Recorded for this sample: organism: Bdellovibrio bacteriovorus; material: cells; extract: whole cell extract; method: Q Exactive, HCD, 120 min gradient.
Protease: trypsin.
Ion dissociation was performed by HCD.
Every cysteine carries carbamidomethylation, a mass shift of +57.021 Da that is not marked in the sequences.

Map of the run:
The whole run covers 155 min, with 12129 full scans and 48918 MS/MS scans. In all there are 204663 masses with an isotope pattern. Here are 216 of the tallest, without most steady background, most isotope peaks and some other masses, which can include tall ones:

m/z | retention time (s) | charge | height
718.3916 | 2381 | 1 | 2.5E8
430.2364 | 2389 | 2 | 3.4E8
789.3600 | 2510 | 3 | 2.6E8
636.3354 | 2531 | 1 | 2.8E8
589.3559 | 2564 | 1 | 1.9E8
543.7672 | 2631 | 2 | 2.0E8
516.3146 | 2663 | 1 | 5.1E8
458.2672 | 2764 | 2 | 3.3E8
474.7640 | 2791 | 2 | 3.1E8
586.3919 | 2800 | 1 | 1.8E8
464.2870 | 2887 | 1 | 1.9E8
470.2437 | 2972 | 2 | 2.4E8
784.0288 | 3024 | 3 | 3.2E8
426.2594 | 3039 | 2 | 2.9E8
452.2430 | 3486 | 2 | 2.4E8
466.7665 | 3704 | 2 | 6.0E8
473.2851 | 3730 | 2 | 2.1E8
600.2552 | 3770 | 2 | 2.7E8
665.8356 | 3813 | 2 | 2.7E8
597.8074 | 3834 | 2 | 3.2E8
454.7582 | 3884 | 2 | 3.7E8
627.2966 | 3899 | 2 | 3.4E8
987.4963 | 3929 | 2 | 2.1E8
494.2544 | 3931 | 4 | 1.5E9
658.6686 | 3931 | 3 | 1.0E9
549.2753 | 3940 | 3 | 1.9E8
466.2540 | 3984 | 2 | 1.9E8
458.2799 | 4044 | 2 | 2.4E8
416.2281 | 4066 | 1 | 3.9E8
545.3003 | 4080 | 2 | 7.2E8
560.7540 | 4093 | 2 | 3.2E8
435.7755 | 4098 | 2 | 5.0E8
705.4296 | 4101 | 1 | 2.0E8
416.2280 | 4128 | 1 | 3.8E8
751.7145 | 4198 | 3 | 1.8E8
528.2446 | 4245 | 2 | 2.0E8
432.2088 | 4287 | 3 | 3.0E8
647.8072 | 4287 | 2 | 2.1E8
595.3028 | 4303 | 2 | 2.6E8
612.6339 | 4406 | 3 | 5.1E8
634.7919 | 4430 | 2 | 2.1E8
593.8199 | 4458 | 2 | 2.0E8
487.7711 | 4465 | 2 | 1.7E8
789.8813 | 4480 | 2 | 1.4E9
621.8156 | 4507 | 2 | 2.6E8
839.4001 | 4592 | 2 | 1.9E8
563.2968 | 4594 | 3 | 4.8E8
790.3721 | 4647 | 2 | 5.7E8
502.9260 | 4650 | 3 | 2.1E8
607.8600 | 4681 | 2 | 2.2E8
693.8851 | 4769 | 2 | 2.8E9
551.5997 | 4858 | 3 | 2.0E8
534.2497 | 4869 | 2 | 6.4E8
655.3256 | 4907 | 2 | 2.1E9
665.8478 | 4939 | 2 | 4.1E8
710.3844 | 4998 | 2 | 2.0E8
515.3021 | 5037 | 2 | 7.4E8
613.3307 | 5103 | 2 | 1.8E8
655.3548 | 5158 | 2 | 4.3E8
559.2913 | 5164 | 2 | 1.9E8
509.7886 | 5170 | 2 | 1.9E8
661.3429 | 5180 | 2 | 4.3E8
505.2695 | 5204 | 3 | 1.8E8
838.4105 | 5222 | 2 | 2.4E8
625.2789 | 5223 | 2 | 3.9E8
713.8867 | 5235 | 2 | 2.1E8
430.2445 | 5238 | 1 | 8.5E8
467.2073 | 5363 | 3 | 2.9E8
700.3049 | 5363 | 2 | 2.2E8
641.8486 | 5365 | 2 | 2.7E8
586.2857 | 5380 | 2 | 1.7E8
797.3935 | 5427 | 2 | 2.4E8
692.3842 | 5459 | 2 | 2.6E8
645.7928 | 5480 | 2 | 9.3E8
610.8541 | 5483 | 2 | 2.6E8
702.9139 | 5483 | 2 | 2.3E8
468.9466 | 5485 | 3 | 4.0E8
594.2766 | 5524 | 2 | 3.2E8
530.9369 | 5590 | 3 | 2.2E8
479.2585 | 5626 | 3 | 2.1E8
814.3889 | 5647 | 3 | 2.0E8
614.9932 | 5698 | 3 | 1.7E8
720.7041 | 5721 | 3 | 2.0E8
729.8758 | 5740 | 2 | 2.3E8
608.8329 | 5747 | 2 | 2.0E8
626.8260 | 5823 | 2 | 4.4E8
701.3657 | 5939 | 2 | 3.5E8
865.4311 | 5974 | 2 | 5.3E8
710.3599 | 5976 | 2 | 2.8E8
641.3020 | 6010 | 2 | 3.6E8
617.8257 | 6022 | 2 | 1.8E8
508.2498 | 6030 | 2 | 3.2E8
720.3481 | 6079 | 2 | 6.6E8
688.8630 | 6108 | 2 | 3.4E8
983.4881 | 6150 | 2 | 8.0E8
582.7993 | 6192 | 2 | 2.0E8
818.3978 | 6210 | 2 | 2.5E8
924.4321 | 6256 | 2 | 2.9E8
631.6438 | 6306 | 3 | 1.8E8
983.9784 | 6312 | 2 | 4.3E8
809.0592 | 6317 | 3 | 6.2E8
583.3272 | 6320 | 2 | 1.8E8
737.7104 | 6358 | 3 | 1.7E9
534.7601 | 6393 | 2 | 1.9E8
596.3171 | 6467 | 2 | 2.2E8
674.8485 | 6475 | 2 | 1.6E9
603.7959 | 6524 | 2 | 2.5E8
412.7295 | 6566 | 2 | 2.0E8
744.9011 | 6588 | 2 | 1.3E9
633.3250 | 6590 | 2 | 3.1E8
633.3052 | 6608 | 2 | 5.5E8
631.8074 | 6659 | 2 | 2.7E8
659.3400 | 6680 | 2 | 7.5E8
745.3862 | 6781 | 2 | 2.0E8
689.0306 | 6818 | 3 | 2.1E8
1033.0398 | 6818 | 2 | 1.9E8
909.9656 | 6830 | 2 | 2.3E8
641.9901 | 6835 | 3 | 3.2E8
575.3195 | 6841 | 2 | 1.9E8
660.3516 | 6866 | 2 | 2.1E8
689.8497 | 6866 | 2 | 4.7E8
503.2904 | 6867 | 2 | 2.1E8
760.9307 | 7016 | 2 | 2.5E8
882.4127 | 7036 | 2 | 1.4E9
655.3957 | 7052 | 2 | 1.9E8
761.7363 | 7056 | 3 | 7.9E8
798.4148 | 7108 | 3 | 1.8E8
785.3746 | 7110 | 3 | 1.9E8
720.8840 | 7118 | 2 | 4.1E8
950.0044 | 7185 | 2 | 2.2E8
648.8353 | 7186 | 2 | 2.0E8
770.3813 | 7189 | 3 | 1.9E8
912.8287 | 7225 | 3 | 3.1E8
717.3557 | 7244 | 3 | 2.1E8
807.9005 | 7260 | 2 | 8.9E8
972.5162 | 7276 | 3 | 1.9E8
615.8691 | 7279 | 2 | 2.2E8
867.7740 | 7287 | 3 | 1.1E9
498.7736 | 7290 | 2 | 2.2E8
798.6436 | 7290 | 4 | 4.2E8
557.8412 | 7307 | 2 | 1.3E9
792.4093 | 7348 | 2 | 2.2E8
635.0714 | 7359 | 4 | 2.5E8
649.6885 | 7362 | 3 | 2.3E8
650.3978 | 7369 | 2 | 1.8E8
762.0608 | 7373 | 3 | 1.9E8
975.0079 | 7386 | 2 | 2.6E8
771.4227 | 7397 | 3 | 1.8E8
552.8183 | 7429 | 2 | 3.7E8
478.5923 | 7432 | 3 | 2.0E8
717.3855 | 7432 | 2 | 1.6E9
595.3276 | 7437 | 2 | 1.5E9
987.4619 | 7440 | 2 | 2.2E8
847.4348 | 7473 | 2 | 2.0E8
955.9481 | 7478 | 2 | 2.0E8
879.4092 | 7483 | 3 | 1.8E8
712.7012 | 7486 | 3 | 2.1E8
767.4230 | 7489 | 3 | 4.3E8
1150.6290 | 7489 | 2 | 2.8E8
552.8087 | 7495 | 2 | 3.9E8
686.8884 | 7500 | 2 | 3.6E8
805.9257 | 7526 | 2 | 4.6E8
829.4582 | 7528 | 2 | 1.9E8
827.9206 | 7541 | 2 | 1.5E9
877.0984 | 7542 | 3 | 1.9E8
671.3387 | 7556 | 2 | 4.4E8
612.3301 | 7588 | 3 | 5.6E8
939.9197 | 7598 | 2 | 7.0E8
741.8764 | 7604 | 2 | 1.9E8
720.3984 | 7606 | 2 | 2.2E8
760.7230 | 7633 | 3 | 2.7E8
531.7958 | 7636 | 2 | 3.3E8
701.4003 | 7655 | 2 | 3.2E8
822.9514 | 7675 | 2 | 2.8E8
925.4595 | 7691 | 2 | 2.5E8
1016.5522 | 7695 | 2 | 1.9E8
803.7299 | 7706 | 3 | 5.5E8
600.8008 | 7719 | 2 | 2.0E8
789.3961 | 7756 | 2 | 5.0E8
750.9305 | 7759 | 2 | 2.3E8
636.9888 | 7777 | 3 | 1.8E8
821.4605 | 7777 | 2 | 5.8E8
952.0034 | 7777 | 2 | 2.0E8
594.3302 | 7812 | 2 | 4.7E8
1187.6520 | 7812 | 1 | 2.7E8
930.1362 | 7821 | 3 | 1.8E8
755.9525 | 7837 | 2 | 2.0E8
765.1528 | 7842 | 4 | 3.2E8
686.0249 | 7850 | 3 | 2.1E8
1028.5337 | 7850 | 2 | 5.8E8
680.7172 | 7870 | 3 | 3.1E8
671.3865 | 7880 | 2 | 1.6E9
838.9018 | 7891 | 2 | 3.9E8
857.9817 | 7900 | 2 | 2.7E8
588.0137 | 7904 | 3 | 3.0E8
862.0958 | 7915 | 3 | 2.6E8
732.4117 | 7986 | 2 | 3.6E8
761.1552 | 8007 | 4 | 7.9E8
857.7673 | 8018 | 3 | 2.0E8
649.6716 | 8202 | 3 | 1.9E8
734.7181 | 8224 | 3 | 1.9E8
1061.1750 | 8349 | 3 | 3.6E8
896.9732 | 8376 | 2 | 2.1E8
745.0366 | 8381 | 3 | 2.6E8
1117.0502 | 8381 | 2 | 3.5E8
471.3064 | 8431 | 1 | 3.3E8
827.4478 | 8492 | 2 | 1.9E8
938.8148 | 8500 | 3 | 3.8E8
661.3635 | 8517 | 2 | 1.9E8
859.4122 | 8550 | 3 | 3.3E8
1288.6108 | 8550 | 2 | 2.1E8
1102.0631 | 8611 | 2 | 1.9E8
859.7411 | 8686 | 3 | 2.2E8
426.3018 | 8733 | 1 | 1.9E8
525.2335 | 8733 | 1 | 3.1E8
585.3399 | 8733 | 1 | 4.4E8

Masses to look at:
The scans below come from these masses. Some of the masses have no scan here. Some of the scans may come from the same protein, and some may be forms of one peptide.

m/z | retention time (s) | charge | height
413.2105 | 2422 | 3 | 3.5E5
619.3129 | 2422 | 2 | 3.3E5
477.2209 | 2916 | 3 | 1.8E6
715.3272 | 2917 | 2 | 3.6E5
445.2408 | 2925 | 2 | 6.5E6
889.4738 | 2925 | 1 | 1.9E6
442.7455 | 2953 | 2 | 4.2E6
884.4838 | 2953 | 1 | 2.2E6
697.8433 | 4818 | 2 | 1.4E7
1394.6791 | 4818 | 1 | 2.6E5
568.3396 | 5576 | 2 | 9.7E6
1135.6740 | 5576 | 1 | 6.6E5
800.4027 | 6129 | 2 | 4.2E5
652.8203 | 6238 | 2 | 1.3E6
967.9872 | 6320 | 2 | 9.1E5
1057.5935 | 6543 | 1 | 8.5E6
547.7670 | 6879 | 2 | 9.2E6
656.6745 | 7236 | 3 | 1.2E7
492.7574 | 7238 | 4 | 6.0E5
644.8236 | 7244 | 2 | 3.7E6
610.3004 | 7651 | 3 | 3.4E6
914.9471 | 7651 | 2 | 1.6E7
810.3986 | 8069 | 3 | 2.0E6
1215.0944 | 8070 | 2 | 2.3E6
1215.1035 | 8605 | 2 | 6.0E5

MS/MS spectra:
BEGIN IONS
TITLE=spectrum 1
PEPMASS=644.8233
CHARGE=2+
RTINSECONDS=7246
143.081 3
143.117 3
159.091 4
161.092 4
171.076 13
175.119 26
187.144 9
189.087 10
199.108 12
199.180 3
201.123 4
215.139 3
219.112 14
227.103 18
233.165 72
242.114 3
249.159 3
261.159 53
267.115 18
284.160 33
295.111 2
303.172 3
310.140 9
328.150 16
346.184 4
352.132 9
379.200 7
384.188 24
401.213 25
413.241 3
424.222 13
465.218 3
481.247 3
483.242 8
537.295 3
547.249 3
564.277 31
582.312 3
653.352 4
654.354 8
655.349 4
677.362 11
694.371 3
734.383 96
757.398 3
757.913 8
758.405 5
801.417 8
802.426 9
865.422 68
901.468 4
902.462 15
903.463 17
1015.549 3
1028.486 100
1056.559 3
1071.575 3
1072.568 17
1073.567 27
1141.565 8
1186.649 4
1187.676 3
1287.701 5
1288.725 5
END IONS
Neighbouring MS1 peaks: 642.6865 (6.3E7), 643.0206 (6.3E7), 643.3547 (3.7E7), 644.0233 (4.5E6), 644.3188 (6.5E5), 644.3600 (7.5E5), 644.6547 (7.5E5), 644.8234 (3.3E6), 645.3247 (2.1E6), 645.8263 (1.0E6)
Labelled peaks:
ion	m/z
y1 +R	175.119
y3 +PE	401.213
y4 +Y	564.277
y5 +L	677.362
y6 +G	734.383
y7 +M	865.422
y8 +Y	1028.486
y9 +L	1141.565
b2 +FL	261.159
b3 +Y	424.222
y3-NH3	384.188
y4-NH3	547.249
a2	233.165
internal PE-CO	199.108
internal PE	227.103
internal YM-CO	267.115
internal YM	295.111
internal YMG	352.132
internal LYMG	465.218
Matches:
1. FLYMGLYPER	very strong, 99%

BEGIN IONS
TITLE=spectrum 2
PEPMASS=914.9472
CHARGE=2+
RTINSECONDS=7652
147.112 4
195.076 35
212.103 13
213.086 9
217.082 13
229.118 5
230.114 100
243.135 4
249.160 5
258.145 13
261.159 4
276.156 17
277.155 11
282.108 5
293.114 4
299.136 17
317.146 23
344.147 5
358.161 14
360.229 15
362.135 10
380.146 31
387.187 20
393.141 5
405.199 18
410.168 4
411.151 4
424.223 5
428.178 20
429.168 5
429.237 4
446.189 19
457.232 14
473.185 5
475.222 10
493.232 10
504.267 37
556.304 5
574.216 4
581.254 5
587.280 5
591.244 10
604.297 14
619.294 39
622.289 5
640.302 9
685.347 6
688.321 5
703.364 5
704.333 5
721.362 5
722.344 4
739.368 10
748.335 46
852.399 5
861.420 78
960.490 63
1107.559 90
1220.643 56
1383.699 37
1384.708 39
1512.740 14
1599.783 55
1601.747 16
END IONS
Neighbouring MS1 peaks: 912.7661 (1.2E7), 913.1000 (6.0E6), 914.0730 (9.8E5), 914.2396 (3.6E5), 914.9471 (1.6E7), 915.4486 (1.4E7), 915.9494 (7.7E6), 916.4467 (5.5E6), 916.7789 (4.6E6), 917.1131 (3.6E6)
Labelled peaks:
ion	m/z
y1 +K	147.112
y2 +E	276.156
y3 +E	405.199
y4 +V	504.267
y5 +D	619.294
y6 +E	748.335
y7 +L	861.420
y8 +V	960.490
y9 +F	1107.559
y10 +L	1220.643
y11 +Y	1383.699
y12 +E	1512.740
y13 +S	1599.783
b2 +TQ	230.114
b3 +S	317.146
b4 +E	446.189
y2-H2O	258.145
y3-H2O	387.187
b2-H2O	212.103
b2-NH3	213.086
b3-H2O	299.136
b4-H2O	428.178
b5-H2O	591.244
internal SE	217.082
internal VE	229.118
internal LE	243.135
internal YL-CO	249.160
internal LF	261.159
internal YL	277.155
internal EY	293.114
internal EDV	344.147
internal LED	358.161
internal LFV	360.229
internal SEY-H2O	362.135
internal SEY	380.146
internal YLF	424.223
internal VLED	457.232
internal EDVE	473.185
internal SEYL	493.232
y11 iso1	1384.708
Matches:
1. TQSEYLFVLEDVEEK	very strong, 99%

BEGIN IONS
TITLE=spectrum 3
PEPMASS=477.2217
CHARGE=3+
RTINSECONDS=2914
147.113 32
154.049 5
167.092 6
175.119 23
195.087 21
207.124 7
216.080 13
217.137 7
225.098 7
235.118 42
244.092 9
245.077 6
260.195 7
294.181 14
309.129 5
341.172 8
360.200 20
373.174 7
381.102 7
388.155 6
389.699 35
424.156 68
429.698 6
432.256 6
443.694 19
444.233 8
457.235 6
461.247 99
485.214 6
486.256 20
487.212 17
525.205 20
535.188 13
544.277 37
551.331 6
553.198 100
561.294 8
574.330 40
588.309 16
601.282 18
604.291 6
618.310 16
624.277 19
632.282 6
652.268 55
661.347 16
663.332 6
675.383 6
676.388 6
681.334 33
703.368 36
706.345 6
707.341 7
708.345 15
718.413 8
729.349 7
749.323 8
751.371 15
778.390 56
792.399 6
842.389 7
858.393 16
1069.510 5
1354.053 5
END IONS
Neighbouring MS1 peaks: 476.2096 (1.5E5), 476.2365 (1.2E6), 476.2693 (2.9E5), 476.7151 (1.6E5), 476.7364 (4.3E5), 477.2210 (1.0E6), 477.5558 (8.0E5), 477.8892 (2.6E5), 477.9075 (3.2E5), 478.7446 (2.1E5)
Labelled peaks:
ion	m/z
y1 +K	147.113
y2 +F	294.181
y4 +SY	544.277
y5 +H	681.334
y5++	341.172
y6 +P	778.390
y6++	389.699
b2 +HG	195.087
b3 +N	309.129
b4 +D	424.156
b5 +E	553.198
b6 +V	652.268
b7 +P	749.323
b8++ +H	443.694
b9++ +S	487.212
y5-H2O	663.332
b5-H2O	535.188
a2	167.092
a5	525.205
a6	624.277
internal PH-CO	207.124
internal HS	225.098
internal PH	235.118
internal DE	245.077
internal PHSY	485.214
internal PHSYF	632.282
Matches:
1. HGNDEVPHSYFK	very strong, 99%

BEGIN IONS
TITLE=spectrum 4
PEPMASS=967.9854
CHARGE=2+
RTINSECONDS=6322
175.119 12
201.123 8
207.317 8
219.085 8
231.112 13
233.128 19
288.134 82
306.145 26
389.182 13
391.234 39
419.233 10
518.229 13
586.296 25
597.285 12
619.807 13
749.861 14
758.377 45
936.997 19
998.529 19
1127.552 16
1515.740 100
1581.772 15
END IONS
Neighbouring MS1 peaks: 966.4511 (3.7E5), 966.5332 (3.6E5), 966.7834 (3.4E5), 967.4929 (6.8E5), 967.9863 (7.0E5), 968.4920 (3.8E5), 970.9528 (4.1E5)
Labelled peaks:
ion	m/z
y5	586.296
y9	998.529
y13	1515.740
y13++	758.377
b3 +FTG	306.145
b4 +L	419.233
y11-NH3++	619.807
y13-NH3++	749.861
b2-H2O	231.112
b3-H2O	288.134
a4	391.234
internal LS	201.123
internal PYQ	389.182
internal PYQE	518.229
Matches:
1. FTGLPYQEADLLSQSHK picked at isotope +1	strong, 90%

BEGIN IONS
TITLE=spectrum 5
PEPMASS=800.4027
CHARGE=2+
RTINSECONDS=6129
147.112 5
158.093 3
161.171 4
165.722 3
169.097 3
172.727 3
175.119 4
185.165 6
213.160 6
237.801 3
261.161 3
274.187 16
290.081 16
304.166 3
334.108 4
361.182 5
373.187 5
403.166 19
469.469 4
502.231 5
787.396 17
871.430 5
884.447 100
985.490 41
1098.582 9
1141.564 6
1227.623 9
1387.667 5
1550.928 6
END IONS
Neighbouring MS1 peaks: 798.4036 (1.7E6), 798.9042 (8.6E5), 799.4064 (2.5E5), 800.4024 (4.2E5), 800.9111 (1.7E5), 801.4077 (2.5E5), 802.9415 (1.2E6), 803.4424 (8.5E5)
Labelled peaks:
ion	m/z
y1 +R	175.119
y3 +EG	361.182
y7	787.396
y8 +P	884.447
y9 +T	985.490
y10 +L	1098.582
y11 +E	1227.623
y12 +C	1387.667
b2 +VL	213.160
b3 +C	373.187
b4 +E	502.231
y1-NH3	158.093
a2	185.165
internal CE	290.081
internal LCE	403.166
Matches:
1. VLCELTPPLTDEGR	very strong, 99%

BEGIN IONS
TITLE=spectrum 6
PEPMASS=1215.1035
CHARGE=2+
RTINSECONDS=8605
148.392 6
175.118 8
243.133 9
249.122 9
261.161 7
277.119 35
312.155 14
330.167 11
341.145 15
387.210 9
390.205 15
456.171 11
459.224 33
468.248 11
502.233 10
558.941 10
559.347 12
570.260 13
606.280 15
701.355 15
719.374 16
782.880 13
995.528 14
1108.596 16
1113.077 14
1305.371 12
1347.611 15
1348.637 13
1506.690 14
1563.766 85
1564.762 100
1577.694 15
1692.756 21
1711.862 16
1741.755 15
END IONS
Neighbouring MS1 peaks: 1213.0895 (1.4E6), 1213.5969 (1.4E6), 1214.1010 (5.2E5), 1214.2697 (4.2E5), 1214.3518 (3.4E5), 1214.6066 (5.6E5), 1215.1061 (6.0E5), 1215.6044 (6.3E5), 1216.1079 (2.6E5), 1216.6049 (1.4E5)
Labelled peaks:
ion	m/z
y5	559.347
y8 +YLC	995.528
y9 +I	1108.596
y13	1563.766
b2 +EF	277.119
b3 +I	390.205
b5 +ES	606.280
b6 +L	719.374
b6-H2O	701.355
a2	249.122
internal IES-H2O	312.155
internal IES	330.167
internal PQD	341.145
internal LCL	387.210
internal CLLD	502.233
y13 iso1	1564.762
Matches:
1. EFIESLFPQDDIYLCLLDAK	strong, 90%

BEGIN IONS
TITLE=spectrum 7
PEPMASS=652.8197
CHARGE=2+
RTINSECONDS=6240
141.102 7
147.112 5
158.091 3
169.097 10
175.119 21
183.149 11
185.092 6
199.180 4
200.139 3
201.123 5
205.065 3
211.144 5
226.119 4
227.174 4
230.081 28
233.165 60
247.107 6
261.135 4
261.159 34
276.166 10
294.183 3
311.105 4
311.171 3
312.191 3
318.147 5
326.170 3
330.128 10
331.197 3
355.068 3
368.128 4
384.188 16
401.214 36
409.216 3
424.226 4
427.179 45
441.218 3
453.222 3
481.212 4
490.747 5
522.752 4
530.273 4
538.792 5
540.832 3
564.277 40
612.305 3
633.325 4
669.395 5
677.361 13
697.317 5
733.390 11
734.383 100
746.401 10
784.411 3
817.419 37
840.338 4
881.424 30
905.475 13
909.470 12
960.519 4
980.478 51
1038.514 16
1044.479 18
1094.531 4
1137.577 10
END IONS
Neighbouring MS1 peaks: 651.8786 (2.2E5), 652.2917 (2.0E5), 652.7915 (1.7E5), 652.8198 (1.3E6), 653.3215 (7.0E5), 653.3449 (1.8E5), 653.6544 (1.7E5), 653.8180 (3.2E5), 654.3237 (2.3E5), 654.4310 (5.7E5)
Against scan 1, the neutral mass is about 15.99 Da heavier. Shared peaks include that scan's b2, b3, y1, y3, y4, y5 and y6. Shifted by that mass: that scan's y7 to 881.424, y8 to 1044.479.
Labelled peaks:
ion	m/z
y1 +R	175.119
y3 +PE	401.214
y4 +Y	564.277
y5 +L	677.361
y6 +G	734.383
y7 +M(ox)	881.424
y7++	441.218
y8 +Y	1044.479
b2 +FL	261.159
b3 +Y	424.226
y1-NH3	158.091
y3-NH3	384.188
y7-CH4SO	817.419
y7-CH4SO++	409.216
y8-CH4SO	980.478
a2	233.165
internal M(ox)G	205.065
internal YM(ox)	311.105
internal M(ox)GL	318.147
internal YM(ox)G	368.128
internal LYM(ox)G	481.212
Matches:
1. FLYM(ox)GLYPER	very strong, 99%

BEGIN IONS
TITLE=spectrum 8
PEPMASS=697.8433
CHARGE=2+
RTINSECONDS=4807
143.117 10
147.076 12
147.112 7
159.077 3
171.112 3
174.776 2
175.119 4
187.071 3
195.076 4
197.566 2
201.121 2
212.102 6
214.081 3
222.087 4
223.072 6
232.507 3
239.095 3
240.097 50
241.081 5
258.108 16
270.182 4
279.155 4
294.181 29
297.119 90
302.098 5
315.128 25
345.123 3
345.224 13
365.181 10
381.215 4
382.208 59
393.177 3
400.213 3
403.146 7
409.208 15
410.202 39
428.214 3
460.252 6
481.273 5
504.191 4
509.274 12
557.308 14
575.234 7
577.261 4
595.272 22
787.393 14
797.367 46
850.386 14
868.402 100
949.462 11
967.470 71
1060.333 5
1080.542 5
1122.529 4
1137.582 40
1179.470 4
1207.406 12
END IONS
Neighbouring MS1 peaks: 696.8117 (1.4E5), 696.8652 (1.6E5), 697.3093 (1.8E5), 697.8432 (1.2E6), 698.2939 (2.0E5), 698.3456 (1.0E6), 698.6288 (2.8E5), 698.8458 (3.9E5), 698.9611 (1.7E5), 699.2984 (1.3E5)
Labelled peaks:
ion	m/z
y1 +K	147.112
y2 +F	294.181
y3 +D	409.208
y5 +GE	595.272
y7 +TT	797.367
y8 +A	868.402
y9 +V	967.470
y11 +GL	1137.582
b2 +EQ	258.108
b3 +G	315.128
b4 +L	428.214
y5-H2O	577.261
y8-H2O	850.386
y9-H2O	949.462
b2-H2O	240.097
b2-NH3	241.081
b3-H2O	297.119
b4-H2O	410.202
b5-H2O	509.274
internal GL-CO	143.117
internal TG	159.077
internal GL	171.112
internal GE	187.071
internal GLV	270.182
internal GED	302.098
internal TGED	403.146
Matches:
1. EQGLVATTGEDFK	very strong, 99%

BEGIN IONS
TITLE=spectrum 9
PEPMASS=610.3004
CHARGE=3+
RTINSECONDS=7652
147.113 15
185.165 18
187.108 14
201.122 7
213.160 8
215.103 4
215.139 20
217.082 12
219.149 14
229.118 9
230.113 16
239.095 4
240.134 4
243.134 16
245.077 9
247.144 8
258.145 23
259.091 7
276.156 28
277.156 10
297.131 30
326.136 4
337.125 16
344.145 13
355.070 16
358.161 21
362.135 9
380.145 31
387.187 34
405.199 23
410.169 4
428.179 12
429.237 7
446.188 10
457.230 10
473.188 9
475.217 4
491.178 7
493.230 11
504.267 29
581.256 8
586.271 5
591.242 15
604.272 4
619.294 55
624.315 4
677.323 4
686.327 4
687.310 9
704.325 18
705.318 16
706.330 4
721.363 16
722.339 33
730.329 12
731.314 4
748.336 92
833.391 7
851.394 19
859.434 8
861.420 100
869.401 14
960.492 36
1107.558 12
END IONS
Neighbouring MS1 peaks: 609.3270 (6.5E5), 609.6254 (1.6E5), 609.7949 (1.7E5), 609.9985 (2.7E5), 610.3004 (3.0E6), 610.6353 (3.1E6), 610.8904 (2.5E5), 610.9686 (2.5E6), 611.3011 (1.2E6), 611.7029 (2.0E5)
Same neutral mass as scan 2, at another charge and at about the same time. Recurring here: that scan's y2, y3, y4, y5, y6, y7, y8 and y9.
Labelled peaks:
ion	m/z
y1 +K	147.113
y2 +E	276.156
y3 +E	405.199
y4 +V	504.267
y5 +D	619.294
y6 +E	748.336
y7 +L	861.420
y8 +V	960.492
y9 +F	1107.558
b2 +TQ	230.113
b4 +SE	446.188
b6 +YL	722.339
b7 +F	869.401
y2-H2O	258.145
y3-H2O	387.187
y6-H2O	730.329
y6-NH3	731.314
b4-H2O	428.179
b5-H2O	591.242
b6-H2O	704.325
b7-H2O	851.394
internal VL-CO	185.165
internal DV-CO	187.108
internal VE-CO	201.122
internal VL	213.160
internal DV	215.103
internal LE-CO	215.139
internal SE	217.082
internal FV-CO	219.149
internal VE	229.118
internal LE	243.134
internal ED	245.077
internal FV	247.144
internal EE	259.091
internal YL	277.156
internal EDV-H2O	326.136
internal EDV	344.145
internal LED	358.161
internal SEY-H2O	362.135
internal SEY	380.145
internal VLED	457.230
internal EDVE	473.188
internal SEYL	493.230
Matches:
1. TQSEYLFVLEDVEEK	very strong, 99%

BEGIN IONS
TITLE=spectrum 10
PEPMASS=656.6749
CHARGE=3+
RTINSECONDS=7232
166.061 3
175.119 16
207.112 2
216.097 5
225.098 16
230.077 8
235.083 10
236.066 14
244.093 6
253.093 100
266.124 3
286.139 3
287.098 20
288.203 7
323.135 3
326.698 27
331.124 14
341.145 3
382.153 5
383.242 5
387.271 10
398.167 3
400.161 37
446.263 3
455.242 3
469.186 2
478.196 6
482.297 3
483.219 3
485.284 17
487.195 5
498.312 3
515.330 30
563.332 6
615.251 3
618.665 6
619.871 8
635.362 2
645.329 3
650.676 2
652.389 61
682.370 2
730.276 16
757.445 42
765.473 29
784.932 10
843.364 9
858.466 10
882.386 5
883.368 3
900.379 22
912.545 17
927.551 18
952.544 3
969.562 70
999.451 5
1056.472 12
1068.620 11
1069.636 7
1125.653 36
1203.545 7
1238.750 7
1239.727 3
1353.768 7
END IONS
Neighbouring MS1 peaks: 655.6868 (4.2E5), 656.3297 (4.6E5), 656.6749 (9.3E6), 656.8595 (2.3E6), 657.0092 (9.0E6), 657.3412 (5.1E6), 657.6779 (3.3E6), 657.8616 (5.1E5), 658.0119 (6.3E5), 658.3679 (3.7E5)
Labelled peaks:
ion	m/z
y1 +R	175.119
y2 +L	288.203
y3 +V	387.271
y4 +Q	515.330
y5 +H	652.389
y5++	326.698
y6 +I	765.473
y6++	383.242
y7 +F	912.545
y8 +G	969.562
y8++	485.284
y9 +V	1068.620
y10 +G	1125.653
y10++	563.332
y11 +L	1238.750
y11++	619.871
y12 +D	1353.768
y14++ +SQ	784.932
y15++ +F	858.466
b2 +DH	253.093
b3 +F	400.161
b4 +S	487.195
b5 +Q	615.251
b6 +D	730.276
b7 +L	843.364
b8 +G	900.379
b9 +V	999.451
b10 +G	1056.472
b11 +F	1203.545
y5-NH3	635.362
y8-NH3	952.544
b2-H2O	235.083
b3-H2O	382.153
b4-H2O	469.186
b8-NH3	883.368
a2	225.098
precursor-H2O+++	650.676
internal SQ	216.097
internal QD	244.093
internal HQ	266.124
internal DLG	286.139
internal SQD	331.124
internal GFIH	455.242
internal FSQD	478.196
Matches:
1. DHFSQDLGVGFIHQVLR	very strong, 99%

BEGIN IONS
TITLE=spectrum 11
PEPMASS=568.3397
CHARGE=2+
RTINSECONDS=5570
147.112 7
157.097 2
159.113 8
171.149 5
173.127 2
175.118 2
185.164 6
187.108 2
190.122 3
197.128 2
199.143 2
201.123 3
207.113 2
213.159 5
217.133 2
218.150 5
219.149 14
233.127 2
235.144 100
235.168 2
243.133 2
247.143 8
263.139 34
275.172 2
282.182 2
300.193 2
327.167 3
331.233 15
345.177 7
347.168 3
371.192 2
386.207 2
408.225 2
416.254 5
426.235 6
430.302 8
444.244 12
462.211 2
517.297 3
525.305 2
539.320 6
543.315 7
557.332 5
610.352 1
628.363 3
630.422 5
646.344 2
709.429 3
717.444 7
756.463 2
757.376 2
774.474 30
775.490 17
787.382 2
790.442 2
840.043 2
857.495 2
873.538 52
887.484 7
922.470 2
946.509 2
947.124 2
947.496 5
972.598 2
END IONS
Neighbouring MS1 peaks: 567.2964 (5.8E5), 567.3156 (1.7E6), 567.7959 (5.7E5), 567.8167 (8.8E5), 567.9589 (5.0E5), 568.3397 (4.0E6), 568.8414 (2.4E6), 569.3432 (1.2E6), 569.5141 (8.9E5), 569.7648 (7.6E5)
Labelled peaks:
ion	m/z
y1 +K	147.112
y2 +A	218.150
y3 +L	331.233
y4 +V	430.302
y6 +SL	630.422
y7 +S	717.444
y8 +G	774.474
y9 +V	873.538
y10 +V	972.598
b2 +YV	263.139
y2-NH3	201.123
y8-H2O	756.463
a2	235.144
internal VG	157.097
internal VV-CO	171.149
internal LV-CO	185.164
internal VV	199.143
internal LV	213.159
internal SLV-H2O	282.182
internal SLV	300.193
internal GSSL	345.177
Matches:
1. YVVGSSLVLAK	very strong, 99%

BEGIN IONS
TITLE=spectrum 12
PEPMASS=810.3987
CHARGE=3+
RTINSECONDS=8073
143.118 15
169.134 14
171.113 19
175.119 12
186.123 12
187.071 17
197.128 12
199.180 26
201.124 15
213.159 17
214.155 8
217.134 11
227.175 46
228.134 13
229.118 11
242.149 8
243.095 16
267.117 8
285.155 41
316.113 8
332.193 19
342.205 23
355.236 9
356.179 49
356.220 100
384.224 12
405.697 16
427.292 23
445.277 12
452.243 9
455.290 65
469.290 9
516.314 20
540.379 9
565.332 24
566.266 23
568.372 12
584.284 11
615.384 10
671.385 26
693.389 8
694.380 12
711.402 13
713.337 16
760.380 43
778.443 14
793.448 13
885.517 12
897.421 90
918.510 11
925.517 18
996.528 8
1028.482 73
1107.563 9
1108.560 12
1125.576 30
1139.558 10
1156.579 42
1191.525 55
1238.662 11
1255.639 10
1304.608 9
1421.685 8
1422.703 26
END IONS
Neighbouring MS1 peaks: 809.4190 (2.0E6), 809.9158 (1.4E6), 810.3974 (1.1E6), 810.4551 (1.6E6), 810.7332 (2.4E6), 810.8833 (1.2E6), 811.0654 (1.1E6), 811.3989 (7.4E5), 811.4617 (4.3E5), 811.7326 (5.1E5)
Labelled peaks:
ion	m/z
y1 +R	175.119
y4 +NYN	566.266
y5 +F	713.337
y6++ +P	405.697
y7 +S	897.421
y9 +YM	1191.525
y10 +I	1304.608
b2 +QL	242.149
b3 +L	355.236
b6 +NIE	711.402
b9 +VGE	996.528
b10 +E	1125.576
b11 +I	1238.662
b5-NH3	565.332
b6-H2O	693.389
b6-NH3	694.380
b7-NH3	793.448
b10-H2O	1107.563
b10-NH3	1108.560
a2	214.155
internal GEE	316.113
internal IEV	342.205
Matches:
1. QLLNIEVGEEIYMSPFNYNR	very strong, 99%

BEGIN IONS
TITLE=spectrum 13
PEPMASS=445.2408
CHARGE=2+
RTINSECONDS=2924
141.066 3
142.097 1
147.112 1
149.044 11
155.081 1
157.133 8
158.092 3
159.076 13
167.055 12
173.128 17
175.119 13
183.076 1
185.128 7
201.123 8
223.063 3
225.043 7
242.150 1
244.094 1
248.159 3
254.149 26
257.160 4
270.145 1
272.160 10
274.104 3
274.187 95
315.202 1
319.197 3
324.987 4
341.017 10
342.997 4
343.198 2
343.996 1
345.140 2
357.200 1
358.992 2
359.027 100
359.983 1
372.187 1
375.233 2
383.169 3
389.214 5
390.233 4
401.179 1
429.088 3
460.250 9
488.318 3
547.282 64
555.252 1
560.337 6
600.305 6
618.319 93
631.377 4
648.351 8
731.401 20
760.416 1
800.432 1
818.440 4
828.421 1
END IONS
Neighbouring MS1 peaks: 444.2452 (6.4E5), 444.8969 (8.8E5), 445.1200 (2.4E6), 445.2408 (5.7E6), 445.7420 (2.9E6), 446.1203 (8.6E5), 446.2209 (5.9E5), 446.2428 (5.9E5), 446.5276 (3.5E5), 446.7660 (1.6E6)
Labelled peaks:
ion	m/z
y1 +R	175.119
y2 +V	274.187
y3 +D	389.214
y4 +A	460.250
y5 +S	547.282
y6 +A	618.319
y7 +L	731.401
y8 +S	818.440
b2 +AS	159.076
b3 +L	272.160
b4 +A	343.198
y1-NH3	158.092
y2-NH3	257.160
y3-NH3	372.187
y6-H2O	600.305
y7-H2O++	357.200
y8-H2O	800.432
b2-H2O	141.066
b3-H2O	254.149
a4	315.202
internal LA-CO	157.133
internal SL-CO	173.128
internal LA	185.128
internal SL	201.123
internal SAD	274.104
internal ASAD	345.140
Matches:
1. ASLASADVR	very strong, 99%

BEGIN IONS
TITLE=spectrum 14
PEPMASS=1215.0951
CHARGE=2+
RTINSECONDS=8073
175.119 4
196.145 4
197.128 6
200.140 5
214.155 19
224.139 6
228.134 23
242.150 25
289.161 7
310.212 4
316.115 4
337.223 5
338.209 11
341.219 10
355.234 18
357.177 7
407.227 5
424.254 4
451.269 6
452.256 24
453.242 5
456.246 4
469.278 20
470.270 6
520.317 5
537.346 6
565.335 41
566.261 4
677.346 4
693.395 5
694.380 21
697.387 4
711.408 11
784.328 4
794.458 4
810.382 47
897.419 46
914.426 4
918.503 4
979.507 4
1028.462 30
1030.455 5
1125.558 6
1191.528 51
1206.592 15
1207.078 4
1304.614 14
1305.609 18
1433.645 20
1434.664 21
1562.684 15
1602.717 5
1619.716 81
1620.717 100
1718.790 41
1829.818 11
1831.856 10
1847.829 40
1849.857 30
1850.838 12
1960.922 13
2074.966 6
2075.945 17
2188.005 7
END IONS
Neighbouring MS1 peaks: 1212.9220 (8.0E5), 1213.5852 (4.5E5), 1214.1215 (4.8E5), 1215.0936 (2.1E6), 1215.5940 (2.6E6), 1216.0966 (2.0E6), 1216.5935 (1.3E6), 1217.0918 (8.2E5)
The same neutral mass as scan 12, at another charge and at about the same time. Shared peaks include scan 12's b3, b6, b10, y1, y4, y7, y9 and y10.
Labelled peaks:
ion	m/z
y1 +R	175.119
y2 +N	289.161
y4 +NY	566.261
y6 +PF	810.382
y7 +S	897.419
y8 +M	1028.462
y9 +Y	1191.528
y10 +I	1304.614
y11 +E	1433.645
y12 +E	1562.684
y13 +G	1619.716
y14 +V	1718.790
y15 +E	1847.829
y16 +I	1960.922
y17 +N	2074.966
y18 +L	2188.005
b2 +QL	242.150
b3 +L	355.234
b4 +N	469.278
b6 +IE	711.408
b10	1125.558
y13-NH3	1602.717
y15-H2O	1829.818
b2-H2O	224.139
b3-H2O	337.223
b3-NH3	338.209
b4-H2O	451.269
b4-NH3	452.256
b5-NH3	565.335
b6-H2O	693.395
b6-NH3	694.380
b9-NH3	979.507
a2	214.155
precursor-NH3++	1206.592
internal LN-CO	200.140
internal LN	228.134
internal GEE	316.115
internal LLN	341.219
internal NIE	357.177
internal NIEV	456.246
y10 iso1	1305.609
y13 iso1	1620.717
Matches:
1. QLLNIEVGEEIYMSPFNYNR	very strong, 99%

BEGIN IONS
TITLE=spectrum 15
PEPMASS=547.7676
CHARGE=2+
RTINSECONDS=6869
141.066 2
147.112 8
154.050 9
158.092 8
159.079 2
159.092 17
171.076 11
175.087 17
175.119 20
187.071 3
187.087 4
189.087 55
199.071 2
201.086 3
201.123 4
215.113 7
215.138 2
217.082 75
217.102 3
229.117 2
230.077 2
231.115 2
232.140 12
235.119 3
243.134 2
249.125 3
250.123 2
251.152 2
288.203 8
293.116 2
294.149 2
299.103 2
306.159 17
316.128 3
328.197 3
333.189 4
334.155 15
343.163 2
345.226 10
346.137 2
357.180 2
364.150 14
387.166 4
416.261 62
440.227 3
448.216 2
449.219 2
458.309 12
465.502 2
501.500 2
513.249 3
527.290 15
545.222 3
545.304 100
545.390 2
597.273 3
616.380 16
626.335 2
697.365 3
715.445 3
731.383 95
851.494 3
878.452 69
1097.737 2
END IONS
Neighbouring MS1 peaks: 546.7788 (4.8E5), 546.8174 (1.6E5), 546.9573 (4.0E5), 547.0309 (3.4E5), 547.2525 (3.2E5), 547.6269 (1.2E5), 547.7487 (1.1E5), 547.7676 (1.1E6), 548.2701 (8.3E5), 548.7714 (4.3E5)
Labelled peaks:
ion	m/z
y1 +R	175.119
y2 +G	232.140
y3 +L	345.226
y4 +A	416.261
y5 +E	545.304
y6 +W	731.383
y7 +F	878.452
b2 +SE	217.082
b3 +F	364.150
y1-NH3	158.092
y2-NH3	215.113
y3-NH3	328.197
y5-H2O	527.290
b2-H2O	199.071
b3-H2O	346.137
a2	189.087
internal EA	201.086
internal FW-CO	306.159
internal WE	316.128
internal FW	334.155
internal WEA	387.166
imm. W	159.092
Matches:
1. SEFWEALGR	very strong, 99%
Apparently also in the isolation window: FDLHIANPDGTGLLR (3+, m/z 546.96): y2 288.203, y4 458.309, b4 513.249, y6 616.380, b6 697.365

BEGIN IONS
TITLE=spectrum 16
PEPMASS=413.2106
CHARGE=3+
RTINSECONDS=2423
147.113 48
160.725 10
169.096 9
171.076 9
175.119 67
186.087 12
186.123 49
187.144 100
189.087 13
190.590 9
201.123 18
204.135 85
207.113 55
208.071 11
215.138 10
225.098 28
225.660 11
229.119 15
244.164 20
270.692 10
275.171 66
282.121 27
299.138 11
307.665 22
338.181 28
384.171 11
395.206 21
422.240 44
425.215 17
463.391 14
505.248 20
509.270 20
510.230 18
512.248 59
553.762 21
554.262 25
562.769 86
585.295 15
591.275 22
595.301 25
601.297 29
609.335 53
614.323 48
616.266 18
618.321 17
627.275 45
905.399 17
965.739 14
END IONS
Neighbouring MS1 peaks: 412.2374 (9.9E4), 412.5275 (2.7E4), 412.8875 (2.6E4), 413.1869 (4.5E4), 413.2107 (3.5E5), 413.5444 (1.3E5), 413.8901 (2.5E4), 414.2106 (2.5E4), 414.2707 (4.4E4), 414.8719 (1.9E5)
Labelled peaks:
ion	m/z
y1 +K	147.113
y2 +G	204.135
y3 +A	275.171
y4 +F	422.240
y5 +S	509.270
y10++	562.769
b2 +ID	229.119
b5 +RSE	601.297
y2-H2O	186.123
y10-H2O++	553.762
y10-NH3++	554.262
a2	201.123
Matches:
1. IDRSEQSFAGK	very strong, 99%

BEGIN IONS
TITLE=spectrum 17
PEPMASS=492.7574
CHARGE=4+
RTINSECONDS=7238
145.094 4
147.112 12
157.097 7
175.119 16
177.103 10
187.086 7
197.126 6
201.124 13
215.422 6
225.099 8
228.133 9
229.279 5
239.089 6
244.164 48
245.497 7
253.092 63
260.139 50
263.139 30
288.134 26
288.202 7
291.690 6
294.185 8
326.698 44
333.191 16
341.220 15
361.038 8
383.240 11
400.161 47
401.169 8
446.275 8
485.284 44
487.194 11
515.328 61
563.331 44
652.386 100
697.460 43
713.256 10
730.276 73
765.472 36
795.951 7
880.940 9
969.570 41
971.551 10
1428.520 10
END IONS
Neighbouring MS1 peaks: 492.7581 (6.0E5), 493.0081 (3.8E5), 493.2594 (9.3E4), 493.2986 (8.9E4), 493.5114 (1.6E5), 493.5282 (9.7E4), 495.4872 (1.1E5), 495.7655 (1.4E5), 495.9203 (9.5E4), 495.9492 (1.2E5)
The same neutral mass as scan 10, in a different charge state and at about the same time. The peaks in common include scan 10's y4, y5, y5++, y6, y6++, y8, y8++ and y10++.
Labelled peaks:
ion	m/z
y1 +R	175.119
y2 +L	288.202
y4 +QV	515.328
y5 +H	652.386
y5++	326.698
y6 +I	765.472
y6++	383.240
y8 +GF	969.570
y8++	485.284
y10++ +GV	563.331
b2 +DH	253.092
b3 +F	400.161
b4 +S	487.194
b6 +QD	730.276
b6-NH3	713.256
a2	225.099
internal GV	157.097
internal QV	228.133
internal QVL	341.220
Matches:
1. DHFSQDLGVGFIHQVLR	very strong, 99%

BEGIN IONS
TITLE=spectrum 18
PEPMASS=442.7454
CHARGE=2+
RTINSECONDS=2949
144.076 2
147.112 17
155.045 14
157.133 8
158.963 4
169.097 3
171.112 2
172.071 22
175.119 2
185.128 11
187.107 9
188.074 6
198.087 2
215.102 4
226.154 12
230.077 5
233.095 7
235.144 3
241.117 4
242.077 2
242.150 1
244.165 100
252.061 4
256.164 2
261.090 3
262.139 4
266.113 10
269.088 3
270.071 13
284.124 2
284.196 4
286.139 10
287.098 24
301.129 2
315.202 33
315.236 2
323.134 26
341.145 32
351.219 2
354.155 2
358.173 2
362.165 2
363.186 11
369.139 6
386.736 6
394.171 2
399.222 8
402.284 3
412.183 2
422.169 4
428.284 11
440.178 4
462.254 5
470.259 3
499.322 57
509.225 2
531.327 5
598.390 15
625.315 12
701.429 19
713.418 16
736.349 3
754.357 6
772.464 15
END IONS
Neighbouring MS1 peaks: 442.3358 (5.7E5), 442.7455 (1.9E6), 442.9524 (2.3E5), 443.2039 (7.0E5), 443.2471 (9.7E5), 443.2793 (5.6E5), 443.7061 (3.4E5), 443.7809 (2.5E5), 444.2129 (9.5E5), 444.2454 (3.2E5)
Labelled peaks:
ion	m/z
y1 +K	147.112
y2 +P	244.165
y3 +A	315.202
y4 +L	428.284
y5 +A	499.322
y6 +V	598.390
y7 +D	713.418
b2 +GN	172.071
b3 +D	287.098
y2-H2O	226.154
b2-NH3	155.045
b3-H2O	269.088
b3-NH3	270.071
b4-NH3	369.139
b5-NH3	440.178
a2	144.076
internal AL-CO	157.133
internal AP	169.097
internal VA	171.112
internal AL	185.128
internal DV-CO	187.107
internal DV	215.102
internal ND	230.077
internal ALA	256.164
internal VAL	284.196
internal DVA	286.139
internal DVAL	399.222
Matches:
1. GNDVALAPK	very strong, 99%

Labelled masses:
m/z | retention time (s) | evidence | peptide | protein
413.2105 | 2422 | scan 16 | IDRSEQSFAGK | astA
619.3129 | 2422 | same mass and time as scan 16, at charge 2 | IDRSEQSFAGK | astA
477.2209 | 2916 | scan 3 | HGNDEVPHSYFK | astA
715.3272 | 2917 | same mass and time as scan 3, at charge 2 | HGNDEVPHSYFK | astA
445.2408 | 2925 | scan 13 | ASLASADVR | astA
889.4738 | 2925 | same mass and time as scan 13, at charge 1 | ASLASADVR | astA
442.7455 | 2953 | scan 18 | GNDVALAPK | astA
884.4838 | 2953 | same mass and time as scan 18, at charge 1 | GNDVALAPK | astA
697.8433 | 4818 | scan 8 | EQGLVATTGEDFK | astA
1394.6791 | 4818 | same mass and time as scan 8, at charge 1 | EQGLVATTGEDFK | astA
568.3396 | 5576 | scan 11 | YVVGSSLVLAK | astA
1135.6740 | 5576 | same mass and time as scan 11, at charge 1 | YVVGSSLVLAK | astA
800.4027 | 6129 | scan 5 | VLCELTPPLTDEGR | astA
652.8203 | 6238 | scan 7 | FLYM(ox)GLYPER | astA
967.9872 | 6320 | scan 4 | FTGLPYQEADLLSQSHK picked at isotope +1 | astA
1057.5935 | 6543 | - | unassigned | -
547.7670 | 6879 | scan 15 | SEFWEALGR | astA
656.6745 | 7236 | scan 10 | DHFSQDLGVGFIHQVLR | astA
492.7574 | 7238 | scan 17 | DHFSQDLGVGFIHQVLR | astA
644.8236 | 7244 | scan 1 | FLYMGLYPER | astA
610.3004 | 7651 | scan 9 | TQSEYLFVLEDVEEK | astA
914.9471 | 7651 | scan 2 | TQSEYLFVLEDVEEK | astA
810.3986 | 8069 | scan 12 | QLLNIEVGEEIYMSPFNYNR | astA
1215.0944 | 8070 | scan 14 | QLLNIEVGEEIYMSPFNYNR | astA
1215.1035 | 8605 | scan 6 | EFIESLFPQDDIYLCLLDAK | astA

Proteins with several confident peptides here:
- Scans 1, 2, 3, 4, 5, 6, 7, 8, 9, 10, 11, 12, 13, 14, 15, 16, 17 and 18: 14 peptides of Arginine N-succinyltransferase (astA, Q6MRF7). These scans cover residues 39-49, 53-90, 95-111, 147-156, 161-183, 185-221, 288-318 and 321-340 of its 342 residues.